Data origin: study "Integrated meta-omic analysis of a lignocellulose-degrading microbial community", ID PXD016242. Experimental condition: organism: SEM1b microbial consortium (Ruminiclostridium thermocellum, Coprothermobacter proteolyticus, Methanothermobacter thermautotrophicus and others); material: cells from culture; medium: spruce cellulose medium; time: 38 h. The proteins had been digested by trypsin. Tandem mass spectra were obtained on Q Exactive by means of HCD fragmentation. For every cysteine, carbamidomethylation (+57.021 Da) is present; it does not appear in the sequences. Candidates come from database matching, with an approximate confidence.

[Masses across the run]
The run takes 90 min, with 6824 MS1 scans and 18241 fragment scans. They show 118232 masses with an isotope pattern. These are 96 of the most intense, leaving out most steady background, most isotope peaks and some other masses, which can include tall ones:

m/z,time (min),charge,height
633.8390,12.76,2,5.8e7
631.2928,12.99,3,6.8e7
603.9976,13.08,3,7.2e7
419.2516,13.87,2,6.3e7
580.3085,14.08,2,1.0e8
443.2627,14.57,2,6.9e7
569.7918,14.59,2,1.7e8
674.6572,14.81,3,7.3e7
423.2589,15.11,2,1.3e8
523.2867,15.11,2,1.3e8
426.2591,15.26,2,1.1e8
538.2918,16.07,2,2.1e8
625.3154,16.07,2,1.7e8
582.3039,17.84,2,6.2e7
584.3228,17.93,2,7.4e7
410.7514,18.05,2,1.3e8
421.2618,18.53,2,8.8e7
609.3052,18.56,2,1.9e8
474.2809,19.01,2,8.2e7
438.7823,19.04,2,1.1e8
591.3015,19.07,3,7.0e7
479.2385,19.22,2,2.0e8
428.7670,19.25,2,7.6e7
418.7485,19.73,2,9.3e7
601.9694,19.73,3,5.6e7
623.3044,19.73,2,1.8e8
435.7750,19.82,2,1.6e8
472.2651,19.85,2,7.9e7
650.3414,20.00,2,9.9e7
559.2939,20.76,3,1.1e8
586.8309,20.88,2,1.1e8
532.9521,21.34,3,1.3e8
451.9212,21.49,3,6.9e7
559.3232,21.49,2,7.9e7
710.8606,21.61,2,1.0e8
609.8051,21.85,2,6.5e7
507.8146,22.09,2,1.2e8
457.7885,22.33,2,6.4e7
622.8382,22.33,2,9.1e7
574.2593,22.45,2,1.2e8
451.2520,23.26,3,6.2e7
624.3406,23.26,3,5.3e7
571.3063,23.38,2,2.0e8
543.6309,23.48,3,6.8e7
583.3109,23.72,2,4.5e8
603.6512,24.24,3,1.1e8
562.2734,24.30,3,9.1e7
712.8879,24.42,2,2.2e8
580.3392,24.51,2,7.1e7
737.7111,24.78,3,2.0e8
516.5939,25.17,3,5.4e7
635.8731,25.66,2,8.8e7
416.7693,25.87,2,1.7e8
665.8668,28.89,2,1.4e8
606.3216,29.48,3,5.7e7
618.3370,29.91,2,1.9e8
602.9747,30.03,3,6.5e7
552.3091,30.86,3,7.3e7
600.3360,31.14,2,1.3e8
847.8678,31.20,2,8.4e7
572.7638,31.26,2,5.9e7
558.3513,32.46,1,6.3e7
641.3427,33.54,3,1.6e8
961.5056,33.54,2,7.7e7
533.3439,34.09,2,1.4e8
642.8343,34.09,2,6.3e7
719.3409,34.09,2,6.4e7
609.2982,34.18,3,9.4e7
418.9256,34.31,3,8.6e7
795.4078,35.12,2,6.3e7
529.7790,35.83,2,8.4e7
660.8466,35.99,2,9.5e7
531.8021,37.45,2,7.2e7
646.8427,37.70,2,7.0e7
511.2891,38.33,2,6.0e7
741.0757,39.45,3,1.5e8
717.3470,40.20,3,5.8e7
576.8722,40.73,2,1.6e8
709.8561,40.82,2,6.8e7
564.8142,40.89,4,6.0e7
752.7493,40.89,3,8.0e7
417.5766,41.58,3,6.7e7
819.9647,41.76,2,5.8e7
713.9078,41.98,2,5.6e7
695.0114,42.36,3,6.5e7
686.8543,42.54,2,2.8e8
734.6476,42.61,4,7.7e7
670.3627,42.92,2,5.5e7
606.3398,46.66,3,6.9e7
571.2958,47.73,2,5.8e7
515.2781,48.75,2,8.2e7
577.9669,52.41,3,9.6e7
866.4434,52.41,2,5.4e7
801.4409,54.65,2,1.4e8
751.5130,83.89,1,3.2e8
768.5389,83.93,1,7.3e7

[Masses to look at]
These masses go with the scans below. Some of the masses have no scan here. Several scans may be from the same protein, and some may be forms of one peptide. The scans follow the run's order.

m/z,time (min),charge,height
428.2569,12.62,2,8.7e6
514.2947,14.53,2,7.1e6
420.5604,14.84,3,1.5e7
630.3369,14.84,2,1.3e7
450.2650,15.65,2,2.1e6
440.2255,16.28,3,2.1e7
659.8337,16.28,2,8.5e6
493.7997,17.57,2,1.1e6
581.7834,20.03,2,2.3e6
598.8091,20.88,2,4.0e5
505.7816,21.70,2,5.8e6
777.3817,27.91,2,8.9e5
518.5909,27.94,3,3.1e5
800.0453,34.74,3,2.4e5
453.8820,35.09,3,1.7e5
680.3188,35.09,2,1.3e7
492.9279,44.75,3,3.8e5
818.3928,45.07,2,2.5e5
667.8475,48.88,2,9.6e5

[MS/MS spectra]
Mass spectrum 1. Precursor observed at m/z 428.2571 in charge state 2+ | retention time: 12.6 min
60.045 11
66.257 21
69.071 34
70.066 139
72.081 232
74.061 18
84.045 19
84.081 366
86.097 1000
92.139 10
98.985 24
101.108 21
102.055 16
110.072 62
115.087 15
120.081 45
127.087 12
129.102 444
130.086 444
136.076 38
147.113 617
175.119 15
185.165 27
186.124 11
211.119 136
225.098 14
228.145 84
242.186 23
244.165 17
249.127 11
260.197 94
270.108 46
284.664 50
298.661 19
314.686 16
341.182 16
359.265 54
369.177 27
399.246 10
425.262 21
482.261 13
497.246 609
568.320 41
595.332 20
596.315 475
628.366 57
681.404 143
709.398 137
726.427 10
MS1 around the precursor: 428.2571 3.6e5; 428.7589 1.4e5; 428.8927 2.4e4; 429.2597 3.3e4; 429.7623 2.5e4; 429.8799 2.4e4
Marked peaks: 147.113 y1 +K, 260.197 y2 +I, 359.265 y3 +V, 628.366 y6 +PGD, 314.686 y6++, 228.145 b2 +AR, 497.246 b5 +PGD, 249.127 b5++, 596.315 b6 +V, 298.661 b6++, 709.398 b7 +I, 129.102 y1-H2O, 130.086 y1-NH3, 242.186 y2-H2O, 211.119 b2-NH3, 568.320 a6, 681.404 a7, 270.108 int. PGD, 369.177 int. PGDV, 482.261 int. PGDVI, 70.066 Imm-P, 72.081 Imm-V, 84.081 Imm-K-NH3, 86.097 Imm-L/I, 101.108 Imm-K
Proposed sequence: ARPGDVIK - high
Source protein: ABC transporter related protein (Cthe_1862, A3DGK4, Acetivibrio thermocellus)

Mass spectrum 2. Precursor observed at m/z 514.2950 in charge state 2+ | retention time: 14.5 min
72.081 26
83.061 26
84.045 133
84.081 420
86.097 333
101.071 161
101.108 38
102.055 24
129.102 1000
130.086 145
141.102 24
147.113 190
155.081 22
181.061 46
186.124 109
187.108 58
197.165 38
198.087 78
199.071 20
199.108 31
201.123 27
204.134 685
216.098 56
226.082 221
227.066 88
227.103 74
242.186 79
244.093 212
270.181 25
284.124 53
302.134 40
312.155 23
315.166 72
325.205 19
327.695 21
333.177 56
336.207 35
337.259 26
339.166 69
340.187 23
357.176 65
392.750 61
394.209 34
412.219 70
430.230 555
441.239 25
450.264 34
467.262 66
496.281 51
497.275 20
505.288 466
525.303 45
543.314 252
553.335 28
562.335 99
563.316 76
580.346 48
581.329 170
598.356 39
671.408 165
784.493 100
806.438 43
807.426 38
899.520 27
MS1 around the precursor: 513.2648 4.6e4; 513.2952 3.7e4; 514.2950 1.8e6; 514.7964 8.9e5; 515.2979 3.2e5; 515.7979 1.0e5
Marked peaks: 147.113 y1 +K, 204.134 y2 +G, 333.177 y3 +E, 430.230 y4 +P, 543.314 y5 +L, 671.408 y6 +K, 336.207 y6++, 784.493 y7 +I, 392.750 y7++, 899.520 y8 +D, 450.264 y8++, 244.093 b2 +QD, 357.176 b3 +I, 598.356 b5 +KL, 441.239 b8++ +PEG, 129.102 y1-H2O, 130.086 y1-NH3, 186.124 y2-H2O, 187.108 y2-NH3, 315.166 y3-H2O, 412.219 y4-H2O, 525.303 y5-H2O, 327.695 y6-NH3++, 226.082 b2-H2O, 227.066 b2-NH3, 339.166 b3-H2O, 467.262 b4-H2O, 580.346 b5-H2O, 581.329 b5-NH3, 806.438 b7-H2O, 807.426 b7-NH3, 101.071 a1, 216.098 a2, 505.288 parent-H2O++, 199.108 int. PE-CO, 227.103 int. PE, 242.186 int. IK, 284.124 int. PEG, 340.187 int. LPE, 84.045 Imm-E-H2O, 84.081 Imm-K-NH3, 86.097 Imm-L/I, 101.108 Imm-K, 102.055 Imm-E
Proposed sequence: QDIKLPEGK - very high
Source protein: ABC transporter related protein (Cthe_1862, A3DGK4, Acetivibrio thermocellus)

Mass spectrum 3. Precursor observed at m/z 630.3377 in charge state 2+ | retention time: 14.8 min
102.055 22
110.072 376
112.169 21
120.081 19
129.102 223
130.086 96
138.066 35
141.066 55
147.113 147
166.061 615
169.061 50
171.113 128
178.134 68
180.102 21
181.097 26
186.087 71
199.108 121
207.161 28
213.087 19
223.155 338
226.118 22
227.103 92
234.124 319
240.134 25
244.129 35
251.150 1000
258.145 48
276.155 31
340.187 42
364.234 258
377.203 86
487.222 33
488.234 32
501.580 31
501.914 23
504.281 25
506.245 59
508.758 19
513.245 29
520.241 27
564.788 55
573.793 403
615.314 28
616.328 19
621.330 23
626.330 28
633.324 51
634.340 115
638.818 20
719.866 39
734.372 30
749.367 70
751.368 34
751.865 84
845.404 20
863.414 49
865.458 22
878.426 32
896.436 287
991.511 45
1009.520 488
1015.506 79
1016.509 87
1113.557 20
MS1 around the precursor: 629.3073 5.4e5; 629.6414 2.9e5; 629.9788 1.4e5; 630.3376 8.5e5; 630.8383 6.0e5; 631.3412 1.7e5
Marked peaks: 147.113 y1 +K, 276.155 y2 +E, 377.203 y3 +T, 506.245 y4 +E, 634.340 y5 +K, 749.367 y6 +D, 896.436 y7 +F, 1009.520 y8 +L, 573.793 y9++ +H, 251.150 b2 +IH, 364.234 b3 +L, 626.330 b5 +FD, 1113.557 b9, 129.102 y1-H2O, 130.086 y1-NH3, 258.145 y2-H2O, 488.234 y4-H2O, 616.328 y5-H2O, 878.426 y7-H2O, 991.511 y8-H2O, 564.788 y9-H2O++, 865.458 b7-H2O, 223.155 a2, 621.330 parent-H2O++, 244.129 int. DK, 504.281 int. LFDK, 513.245 int. HLFD, 520.241 int. FDKE, 102.055 Imm-E, 110.072 Imm-H, 120.081 Imm-F
Proposed sequence: IHLFDKETEK - very high
Source protein: ABC transporter related protein (Cthe_1862, A3DGK4, Acetivibrio thermocellus)

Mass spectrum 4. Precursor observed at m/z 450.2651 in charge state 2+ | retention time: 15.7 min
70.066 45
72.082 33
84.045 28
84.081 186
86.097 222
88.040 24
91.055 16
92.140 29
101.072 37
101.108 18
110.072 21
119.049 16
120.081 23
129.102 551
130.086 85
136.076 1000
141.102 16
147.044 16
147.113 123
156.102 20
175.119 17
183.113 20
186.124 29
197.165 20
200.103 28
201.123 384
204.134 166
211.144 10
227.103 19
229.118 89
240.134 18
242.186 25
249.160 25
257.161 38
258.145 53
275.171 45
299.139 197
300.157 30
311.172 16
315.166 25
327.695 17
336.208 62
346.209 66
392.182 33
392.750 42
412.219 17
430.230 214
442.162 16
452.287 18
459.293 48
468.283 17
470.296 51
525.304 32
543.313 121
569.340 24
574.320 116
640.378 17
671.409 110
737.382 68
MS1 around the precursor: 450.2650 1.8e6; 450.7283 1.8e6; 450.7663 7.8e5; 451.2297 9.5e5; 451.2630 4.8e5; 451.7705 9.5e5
Against scan 2, this peptide measures about 128.06 Da lighter. Shared peaks include scan 2's y1, y2, y4, y5, y6, y6++ and y7++. Moved by the same mass: scan 2's b3 to 229.118 (b2 here), b5 to 470.296 (b4 here).
Marked peaks: 147.113 y1 +K, 204.134 y2 +G, 430.230 y4 +PE, 543.313 y5 +L, 671.409 y6 +K, 336.208 y6++, 392.750 y7++ +I, 229.118 b2 +DI, 470.296 b4 +KL, 129.102 y1-H2O, 130.086 y1-NH3, 186.124 y2-H2O, 315.166 y3-H2O, 412.219 y4-H2O, 525.304 y5-H2O, 327.695 y6-NH3++, 452.287 b4-H2O, 275.171 b5-H2O++, 88.040 a1, 201.123 a2, 468.283 int. KLPE, 70.066 Imm-P, 84.045 Imm-E-H2O, 84.081 Imm-K-NH3, 86.097 Imm-L/I, 101.108 Imm-K
Proposed sequence: DIKLPEGK - very high
Source protein: ABC transporter related protein (Cthe_1862, A3DGK4, Acetivibrio thermocellus)

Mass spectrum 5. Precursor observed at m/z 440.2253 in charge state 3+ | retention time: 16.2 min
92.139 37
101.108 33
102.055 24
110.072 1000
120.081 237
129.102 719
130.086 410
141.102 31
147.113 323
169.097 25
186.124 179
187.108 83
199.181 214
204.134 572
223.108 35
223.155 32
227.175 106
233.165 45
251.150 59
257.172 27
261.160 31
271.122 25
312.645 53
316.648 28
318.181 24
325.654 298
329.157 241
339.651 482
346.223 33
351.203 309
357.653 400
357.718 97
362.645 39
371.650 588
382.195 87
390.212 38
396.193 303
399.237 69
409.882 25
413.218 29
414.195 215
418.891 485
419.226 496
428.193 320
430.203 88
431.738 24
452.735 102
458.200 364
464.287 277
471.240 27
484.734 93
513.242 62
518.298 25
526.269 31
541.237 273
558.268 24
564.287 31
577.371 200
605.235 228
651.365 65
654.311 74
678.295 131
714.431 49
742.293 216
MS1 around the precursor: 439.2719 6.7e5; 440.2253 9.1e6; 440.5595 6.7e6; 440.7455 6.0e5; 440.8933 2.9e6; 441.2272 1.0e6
Marked peaks: 147.113 y1 +K, 204.134 y2 +G, 351.203 y3 +F, 464.287 y4 +L, 577.371 y5 +L, 714.431 y6 +H, 357.718 y6++, 329.157 b3 +RGD, 458.200 b4 +E, 605.235 b5 +M(ox), 742.293 b6 +H, 371.650 b6++, 428.193 b7++ +L, 484.734 b8++ +L, 558.268 b9++ +F, 129.102 y1-H2O, 130.086 y1-NH3, 186.124 y2-H2O, 187.108 y2-NH3, 541.237 b5-CH4SO, 678.295 b6-CH4SO, 362.645 b6-H2O++, 430.203 a4, 418.891 parent-CH4SO+++, 199.181 int. LL-CO, 223.155 int. HL-CO, 227.175 int. LL, 233.165 int. LF-CO, 251.150 int. HL, 261.160 int. LF, 318.181 int. LFG, 101.108 Imm-K, 102.055 Imm-E, 110.072 Imm-H, 120.081 Imm-F, 419.226 parent-CH4SO+++ isotope
Proposed sequence: RGDEM(ox)HLLFGK - very high
Source protein: ABC transporter related protein (Cthe_1862, A3DGK4, Acetivibrio thermocellus)

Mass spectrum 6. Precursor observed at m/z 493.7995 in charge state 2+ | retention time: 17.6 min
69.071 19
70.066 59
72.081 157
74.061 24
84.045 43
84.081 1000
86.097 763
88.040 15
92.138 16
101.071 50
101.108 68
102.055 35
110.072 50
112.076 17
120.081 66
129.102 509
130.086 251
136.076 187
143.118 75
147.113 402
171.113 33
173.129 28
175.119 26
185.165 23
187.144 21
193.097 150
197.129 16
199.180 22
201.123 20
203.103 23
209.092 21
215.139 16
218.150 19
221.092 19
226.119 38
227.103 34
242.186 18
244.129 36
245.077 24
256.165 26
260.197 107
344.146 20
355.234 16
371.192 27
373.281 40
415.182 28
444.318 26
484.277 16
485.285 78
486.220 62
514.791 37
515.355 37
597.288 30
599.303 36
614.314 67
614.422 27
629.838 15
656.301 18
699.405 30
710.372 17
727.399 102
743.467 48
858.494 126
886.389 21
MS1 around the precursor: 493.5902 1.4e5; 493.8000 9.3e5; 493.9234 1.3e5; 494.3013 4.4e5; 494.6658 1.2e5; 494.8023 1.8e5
Marked peaks: 147.113 y1 +K, 260.197 y2 +I, 373.281 y3 +I, 743.467 y6 +IEQ, 858.494 y7 +D, 244.129 b2 +KD, 614.314 b5 +IEQ, 727.399 b6 +I, 129.102 y1-H2O, 130.086 y1-NH3, 242.186 y2-H2O, 226.119 b2-H2O, 227.103 b2-NH3, 597.288 b5-NH3, 710.372 b6-NH3, 101.108 a1, 699.405 a6, 485.285 parent-NH3++, 355.234 int. QII, 371.192 int. IEQ, 484.277 int. IEQI, 486.220 int. DIEQ, 84.045 Imm-E-H2O, 84.081 Imm-K-NH3, 86.097 Imm-L/I, 88.040 Imm-D, 101.071 Imm-Q, 102.055 Imm-E
Proposed sequence: KDIEQIIK - high
Source protein: Uncharacterized protein (TEPIRE1_2773, F4LV24, Tepidanaerobacter acetatoxydans)

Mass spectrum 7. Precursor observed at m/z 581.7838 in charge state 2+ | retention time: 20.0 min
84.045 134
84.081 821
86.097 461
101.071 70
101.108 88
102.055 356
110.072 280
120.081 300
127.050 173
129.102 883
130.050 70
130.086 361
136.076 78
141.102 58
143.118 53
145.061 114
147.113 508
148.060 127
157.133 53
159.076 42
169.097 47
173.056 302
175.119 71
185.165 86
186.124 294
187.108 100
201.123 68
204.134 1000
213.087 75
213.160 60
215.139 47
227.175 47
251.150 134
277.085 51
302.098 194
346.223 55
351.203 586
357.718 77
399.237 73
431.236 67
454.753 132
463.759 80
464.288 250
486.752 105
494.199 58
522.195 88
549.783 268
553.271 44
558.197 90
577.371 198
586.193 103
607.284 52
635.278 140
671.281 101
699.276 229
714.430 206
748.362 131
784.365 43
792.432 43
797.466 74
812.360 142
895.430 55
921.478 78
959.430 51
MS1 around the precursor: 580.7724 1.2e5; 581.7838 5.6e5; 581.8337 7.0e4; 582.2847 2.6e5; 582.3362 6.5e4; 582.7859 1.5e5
Compared with scan 5, the neutral mass is about 156.10 Da lighter. Shared peaks include that scan's y1, y2, y3, y4, y5, y6 and y6++. Shifted by that mass: that scan's b3 to 173.056 (b2 here), b4 to 302.098 (b3 here), b6 to 586.193 (b5 here).
Marked peaks: 147.113 y1 +K, 204.134 y2 +G, 351.203 y3 +F, 464.288 y4 +L, 577.371 y5 +L, 714.430 y6 +H, 357.718 y6++, 431.236 y7++ +M(ox), 553.271 y9++ +DE, 173.056 b2 +GD, 302.098 b3 +E, 586.193 b5 +M(ox)H, 699.276 b6 +L, 812.360 b7 +L, 959.430 b8 +F, 129.102 y1-H2O, 130.086 y1-NH3, 186.124 y2-H2O, 187.108 y2-NH3, 797.466 y7-CH4SO, 399.237 y7-CH4SO++, 486.752 y8-H2O++, 522.195 b5-CH4SO, 635.278 b6-CH4SO, 748.362 b7-CH4SO, 895.430 b8-CH4SO, 145.061 a2, 558.197 a5, 671.281 a6, 784.365 a7, 549.783 parent-CH4SO++, 227.175 int. LL, 251.150 int. HL, 277.085 int. EM(ox), 84.045 Imm-E-H2O, 84.081 Imm-K-NH3, 86.097 Imm-L/I, 101.108 Imm-K, 102.055 Imm-E, 110.072 Imm-H, 120.081 Imm-F
Proposed sequence: GDEM(ox)HLLFGK - very high
Source protein: ABC transporter related protein (Cthe_1862, A3DGK4, Acetivibrio thermocellus)

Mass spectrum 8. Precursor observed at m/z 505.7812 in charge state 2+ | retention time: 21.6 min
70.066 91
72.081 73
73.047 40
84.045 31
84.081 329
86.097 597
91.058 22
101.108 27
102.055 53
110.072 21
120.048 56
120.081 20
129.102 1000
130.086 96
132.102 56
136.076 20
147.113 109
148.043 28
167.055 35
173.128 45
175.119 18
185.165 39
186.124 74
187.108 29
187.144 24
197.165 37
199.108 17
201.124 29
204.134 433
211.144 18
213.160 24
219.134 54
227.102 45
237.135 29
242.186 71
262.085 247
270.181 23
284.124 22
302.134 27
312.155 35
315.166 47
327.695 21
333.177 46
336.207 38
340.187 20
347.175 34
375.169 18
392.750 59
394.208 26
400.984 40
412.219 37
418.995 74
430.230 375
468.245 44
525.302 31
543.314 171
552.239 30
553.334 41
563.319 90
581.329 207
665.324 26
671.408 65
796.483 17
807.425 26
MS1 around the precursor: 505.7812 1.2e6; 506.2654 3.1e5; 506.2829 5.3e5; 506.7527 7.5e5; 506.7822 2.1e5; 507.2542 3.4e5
Against scan 2, the neutral mass is about 17.03 Da lighter. Recurring here: scan 2's y1, y2, y3, y4, y5, y6, y6++ and y7++. Shifted by that mass: scan 2's b5 to 581.329.
Marked peaks: 147.113 y1 +K, 204.134 y2 +G, 333.177 y3 +E, 430.230 y4 +P, 543.314 y5 +L, 671.408 y6 +K, 336.207 y6++, 392.750 y7++ +I, 468.245 b4, 581.329 b5 +L, 807.425 b7 +PE, 129.102 y1-H2O, 130.086 y1-NH3, 186.124 y2-H2O, 187.108 y2-NH3, 315.166 y3-H2O, 412.219 y4-H2O, 525.302 y5-H2O, 327.695 y6-NH3++, 563.319 b5-H2O, 84.045 a1, 312.155 a3, 553.334 a5, 199.108 int. PE-CO, 211.144 int. LP, 227.102 int. PE, 242.186 int. IK, 284.124 int. PEG, 340.187 int. LPE, 70.066 Imm-P, 84.081 Imm-K-NH3, 86.097 Imm-L/I, 101.108 Imm-K, 102.055 Imm-E
Proposed sequence: (pyro)-QDIKLPEGK - very high
Source protein: ABC transporter related protein (Cthe_1862, A3DGK4, Acetivibrio thermocellus)

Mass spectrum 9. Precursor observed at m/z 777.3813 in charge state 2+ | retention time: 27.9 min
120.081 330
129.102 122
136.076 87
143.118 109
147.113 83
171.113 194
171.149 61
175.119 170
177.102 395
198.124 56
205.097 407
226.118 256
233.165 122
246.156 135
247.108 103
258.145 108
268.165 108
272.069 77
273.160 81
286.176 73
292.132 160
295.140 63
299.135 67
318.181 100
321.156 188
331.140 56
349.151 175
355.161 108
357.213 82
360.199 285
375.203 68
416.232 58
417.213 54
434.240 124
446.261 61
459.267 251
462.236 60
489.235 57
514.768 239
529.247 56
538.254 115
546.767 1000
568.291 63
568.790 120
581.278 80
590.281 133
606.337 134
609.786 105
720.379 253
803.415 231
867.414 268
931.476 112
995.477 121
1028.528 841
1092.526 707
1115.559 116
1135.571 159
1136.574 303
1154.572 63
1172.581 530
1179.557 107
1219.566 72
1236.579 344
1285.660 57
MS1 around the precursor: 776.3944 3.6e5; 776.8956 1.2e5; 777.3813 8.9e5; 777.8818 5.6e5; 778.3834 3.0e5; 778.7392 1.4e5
Marked peaks: 175.119 y1 +R, 246.156 y2 +A, 360.199 y3 +N, 459.267 y4 +V, 606.337 y5 +F, 720.379 y6 +N, 867.414 y7 +M(ox), 995.477 y8 +Q, 1092.526 y9 +P, 546.767 y9++, 1179.557 y10 +S, 590.281 y10++, 1236.579 y11 +G, 205.097 b2 +GF, 318.181 b3 +I, 375.203 b4 +G, 462.236 b5 +S, 803.415 y7-CH4SO, 931.476 y8-CH4SO, 1028.528 y9-CH4SO, 514.768 y9-CH4SO++, 538.254 y9-NH3++, 1115.559 y10-CH4SO, 581.278 y10-H2O++, 1172.581 y11-CH4SO, 609.786 y11-H2O++, 1285.660 y12-CH4SO, 177.102 a2, 434.240 a5, 143.118 int. IG-CO, 171.113 int. IG, 198.124 int. PQ-CO, 226.118 int. PQ, 258.145 int. IGS, 120.081 Imm-F
Proposed sequence: GFIGSPQM(ox)NFVNAR - very high
Source protein: ABC transporter related protein (Cthe_1862, A3DGK4, Acetivibrio thermocellus)

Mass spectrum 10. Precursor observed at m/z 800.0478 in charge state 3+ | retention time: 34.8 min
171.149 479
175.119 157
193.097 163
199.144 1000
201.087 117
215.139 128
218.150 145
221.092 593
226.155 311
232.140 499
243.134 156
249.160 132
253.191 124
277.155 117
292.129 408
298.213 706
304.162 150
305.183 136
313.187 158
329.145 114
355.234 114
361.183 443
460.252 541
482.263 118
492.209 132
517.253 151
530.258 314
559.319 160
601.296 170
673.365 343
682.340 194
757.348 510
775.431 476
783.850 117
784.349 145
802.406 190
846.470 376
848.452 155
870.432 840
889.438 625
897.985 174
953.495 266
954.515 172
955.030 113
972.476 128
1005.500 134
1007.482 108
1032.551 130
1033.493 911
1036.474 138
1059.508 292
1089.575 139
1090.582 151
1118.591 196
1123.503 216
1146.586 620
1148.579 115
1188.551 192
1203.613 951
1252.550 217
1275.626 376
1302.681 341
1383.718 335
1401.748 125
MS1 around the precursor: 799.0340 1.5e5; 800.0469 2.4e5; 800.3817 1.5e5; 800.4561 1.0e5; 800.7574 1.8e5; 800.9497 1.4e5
Marked peaks: 175.119 y1 +R, 232.140 y2 +G, 361.183 y3 +E, 460.252 y4 +V, 559.319 y5 +V, 673.365 y6 +N, 802.406 y7 +E, 889.438 y8 +S, 1036.474 y9 +M(ox), 1123.503 y10 +S, 1252.550 y11 +E, 757.348 b6, 870.432 b7 +I, 1033.493 b8 +Y, 517.253 b8++, 1146.586 b9 +L, 1275.626 b10 +E, 972.476 y9-CH4SO, 1059.508 y10-CH4SO, 1188.551 y11-CH4SO, 1005.500 a8, 1118.591 a9, 313.187 int. NVV
Proposed sequence: NIRDEEIYLESM(ox)SENVVEGR - very high
Source protein: ABC transporter related protein (Cthe_1862, A3DGK4, Acetivibrio thermocellus)

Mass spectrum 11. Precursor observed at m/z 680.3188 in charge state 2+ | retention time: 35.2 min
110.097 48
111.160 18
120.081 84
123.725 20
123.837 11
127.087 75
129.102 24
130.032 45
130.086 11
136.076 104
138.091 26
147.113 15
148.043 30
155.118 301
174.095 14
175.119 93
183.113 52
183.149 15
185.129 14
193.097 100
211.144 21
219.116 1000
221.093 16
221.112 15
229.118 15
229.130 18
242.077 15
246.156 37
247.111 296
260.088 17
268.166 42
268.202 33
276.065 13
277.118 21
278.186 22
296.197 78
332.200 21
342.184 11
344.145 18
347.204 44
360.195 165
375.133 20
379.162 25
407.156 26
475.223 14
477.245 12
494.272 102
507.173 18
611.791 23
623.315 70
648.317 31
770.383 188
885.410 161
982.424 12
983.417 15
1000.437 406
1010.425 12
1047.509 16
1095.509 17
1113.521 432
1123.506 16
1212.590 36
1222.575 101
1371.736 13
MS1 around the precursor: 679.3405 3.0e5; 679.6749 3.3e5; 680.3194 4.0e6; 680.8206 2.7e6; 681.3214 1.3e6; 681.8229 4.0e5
Marked peaks: 175.119 y1 +R, 246.156 y2 +A, 347.204 y3 +T, 494.272 y4 +F, 623.315 y5 +E, 770.383 y6 +F, 885.410 y7 +D, 1000.437 y8 +D, 1113.521 y9 +I, 1212.590 y10 +V, 247.111 b2 +M(ox)V, 360.195 b3 +I, 475.223 b4 +D, 229.130 y2-NH3, 477.245 y4-NH3, 982.424 y8-H2O, 983.417 y8-NH3, 1095.509 y9-H2O, 183.113 b2-CH4SO, 296.197 b3-CH4SO, 342.184 b3-H2O, 219.116 a2, 332.200 a3, 648.317 parent-CH4SO++, 229.118 int. ID, 277.118 int. FE, 344.145 int. IDD, 507.173 int. DDFE, 120.081 Imm-F
Proposed sequence: M(ox)VIDDFEFTAR - very high
Source protein: ABC transporter related protein (Cthe_1862, A3DGK4, Acetivibrio thermocellus)

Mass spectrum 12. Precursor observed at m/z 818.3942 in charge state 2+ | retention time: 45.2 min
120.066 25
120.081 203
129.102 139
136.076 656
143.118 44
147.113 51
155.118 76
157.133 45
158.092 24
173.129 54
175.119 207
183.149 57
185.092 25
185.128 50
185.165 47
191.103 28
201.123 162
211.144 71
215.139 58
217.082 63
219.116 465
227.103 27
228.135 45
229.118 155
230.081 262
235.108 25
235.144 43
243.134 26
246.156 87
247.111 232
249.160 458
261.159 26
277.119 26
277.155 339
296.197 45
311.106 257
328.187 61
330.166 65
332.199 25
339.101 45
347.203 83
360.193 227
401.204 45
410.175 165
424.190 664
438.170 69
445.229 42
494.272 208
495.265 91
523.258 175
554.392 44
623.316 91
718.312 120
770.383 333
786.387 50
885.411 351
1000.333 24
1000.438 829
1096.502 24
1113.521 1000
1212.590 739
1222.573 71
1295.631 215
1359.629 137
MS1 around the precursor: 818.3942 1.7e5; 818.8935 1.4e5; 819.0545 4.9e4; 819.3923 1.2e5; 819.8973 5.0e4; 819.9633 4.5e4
Relative to scan 11, this peptide measures about 276.15 Da heavier. Shared peaks include scan 11's y3, y4, y5, y6, y7, y8, y9 and y10. Shifted by that mass: scan 11's b2 to 523.258 (b4 here).
Marked peaks: 175.119 y1 +R, 246.156 y2 +A, 347.203 y3 +T, 494.272 y4 +F, 623.316 y5 +E, 770.383 y6 +F, 885.411 y7 +D, 1000.438 y8 +D, 1113.521 y9 +I, 1212.590 y10 +V, 1359.629 y11 +M(ox), 277.155 b2 +IY, 424.190 b3 +M(ox), 523.258 b4 +V, 158.092 y1-NH3, 1096.502 y9-NH3, 1295.631 y11-CH4SO, 360.193 b3-CH4SO, 249.160 a2, 495.265 a4, 786.387 parent-CH4SO++, 201.123 int. ID-CO, 219.116 int. M(ox)V-CO, 229.118 int. ID, 247.111 int. M(ox)V, 277.119 int. FE, 311.106 int. YM(ox), 328.187 int. VID, 410.175 int. YM(ox)V, 120.081 Imm-F, 136.076 Imm-Y
Proposed sequence: IYM(ox)VIDDFEFTAR - very high
Source protein: ABC transporter related protein (Cthe_1862, A3DGK4, Acetivibrio thermocellus)

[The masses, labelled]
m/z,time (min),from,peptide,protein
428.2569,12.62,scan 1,ARPGDVIK,ABC transporter related protein (A3DGK4)
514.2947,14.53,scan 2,QDIKLPEGK,ABC transporter related protein (A3DGK4)
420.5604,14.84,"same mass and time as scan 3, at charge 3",IHLFDKETEK,ABC transporter related protein (A3DGK4)
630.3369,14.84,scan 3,IHLFDKETEK,ABC transporter related protein (A3DGK4)
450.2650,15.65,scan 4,DIKLPEGK,ABC transporter related protein (A3DGK4)
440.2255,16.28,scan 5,RGDEM(ox)HLLFGK,ABC transporter related protein (A3DGK4)
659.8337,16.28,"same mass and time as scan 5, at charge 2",RGDEM(ox)HLLFGK,ABC transporter related protein (A3DGK4)
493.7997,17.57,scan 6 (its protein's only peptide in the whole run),KDIEQIIK,Uncharacterized protein (F4LV24) (rests on one peptide)
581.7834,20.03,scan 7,GDEM(ox)HLLFGK,ABC transporter related protein (A3DGK4)
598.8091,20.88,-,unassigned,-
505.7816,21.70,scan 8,(pyro)-QDIKLPEGK,ABC transporter related protein (A3DGK4)
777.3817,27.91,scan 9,GFIGSPQM(ox)NFVNAR,ABC transporter related protein (A3DGK4)
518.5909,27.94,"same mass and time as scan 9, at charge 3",GFIGSPQM(ox)NFVNAR,ABC transporter related protein (A3DGK4)
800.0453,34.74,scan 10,NIRDEEIYLESM(ox)SENVVEGR,ABC transporter related protein (A3DGK4)
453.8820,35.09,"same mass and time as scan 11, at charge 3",M(ox)VIDDFEFTAR,ABC transporter related protein (A3DGK4)
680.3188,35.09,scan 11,M(ox)VIDDFEFTAR,ABC transporter related protein (A3DGK4)
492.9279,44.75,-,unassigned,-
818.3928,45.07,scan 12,IYM(ox)VIDDFEFTAR,ABC transporter related protein (A3DGK4)
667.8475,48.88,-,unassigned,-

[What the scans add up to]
- Scans 1, 2, 3, 4, 5, 7, 8, 9, 10, 11 and 12: 10 peptides of ABC transporter related protein (Cthe_1862, A3DGK4, Acetivibrio thermocellus). These scans cover residues 233-246, 250-269, 291-310, 323-335, 342-349 and 357-366 of its 370 residues.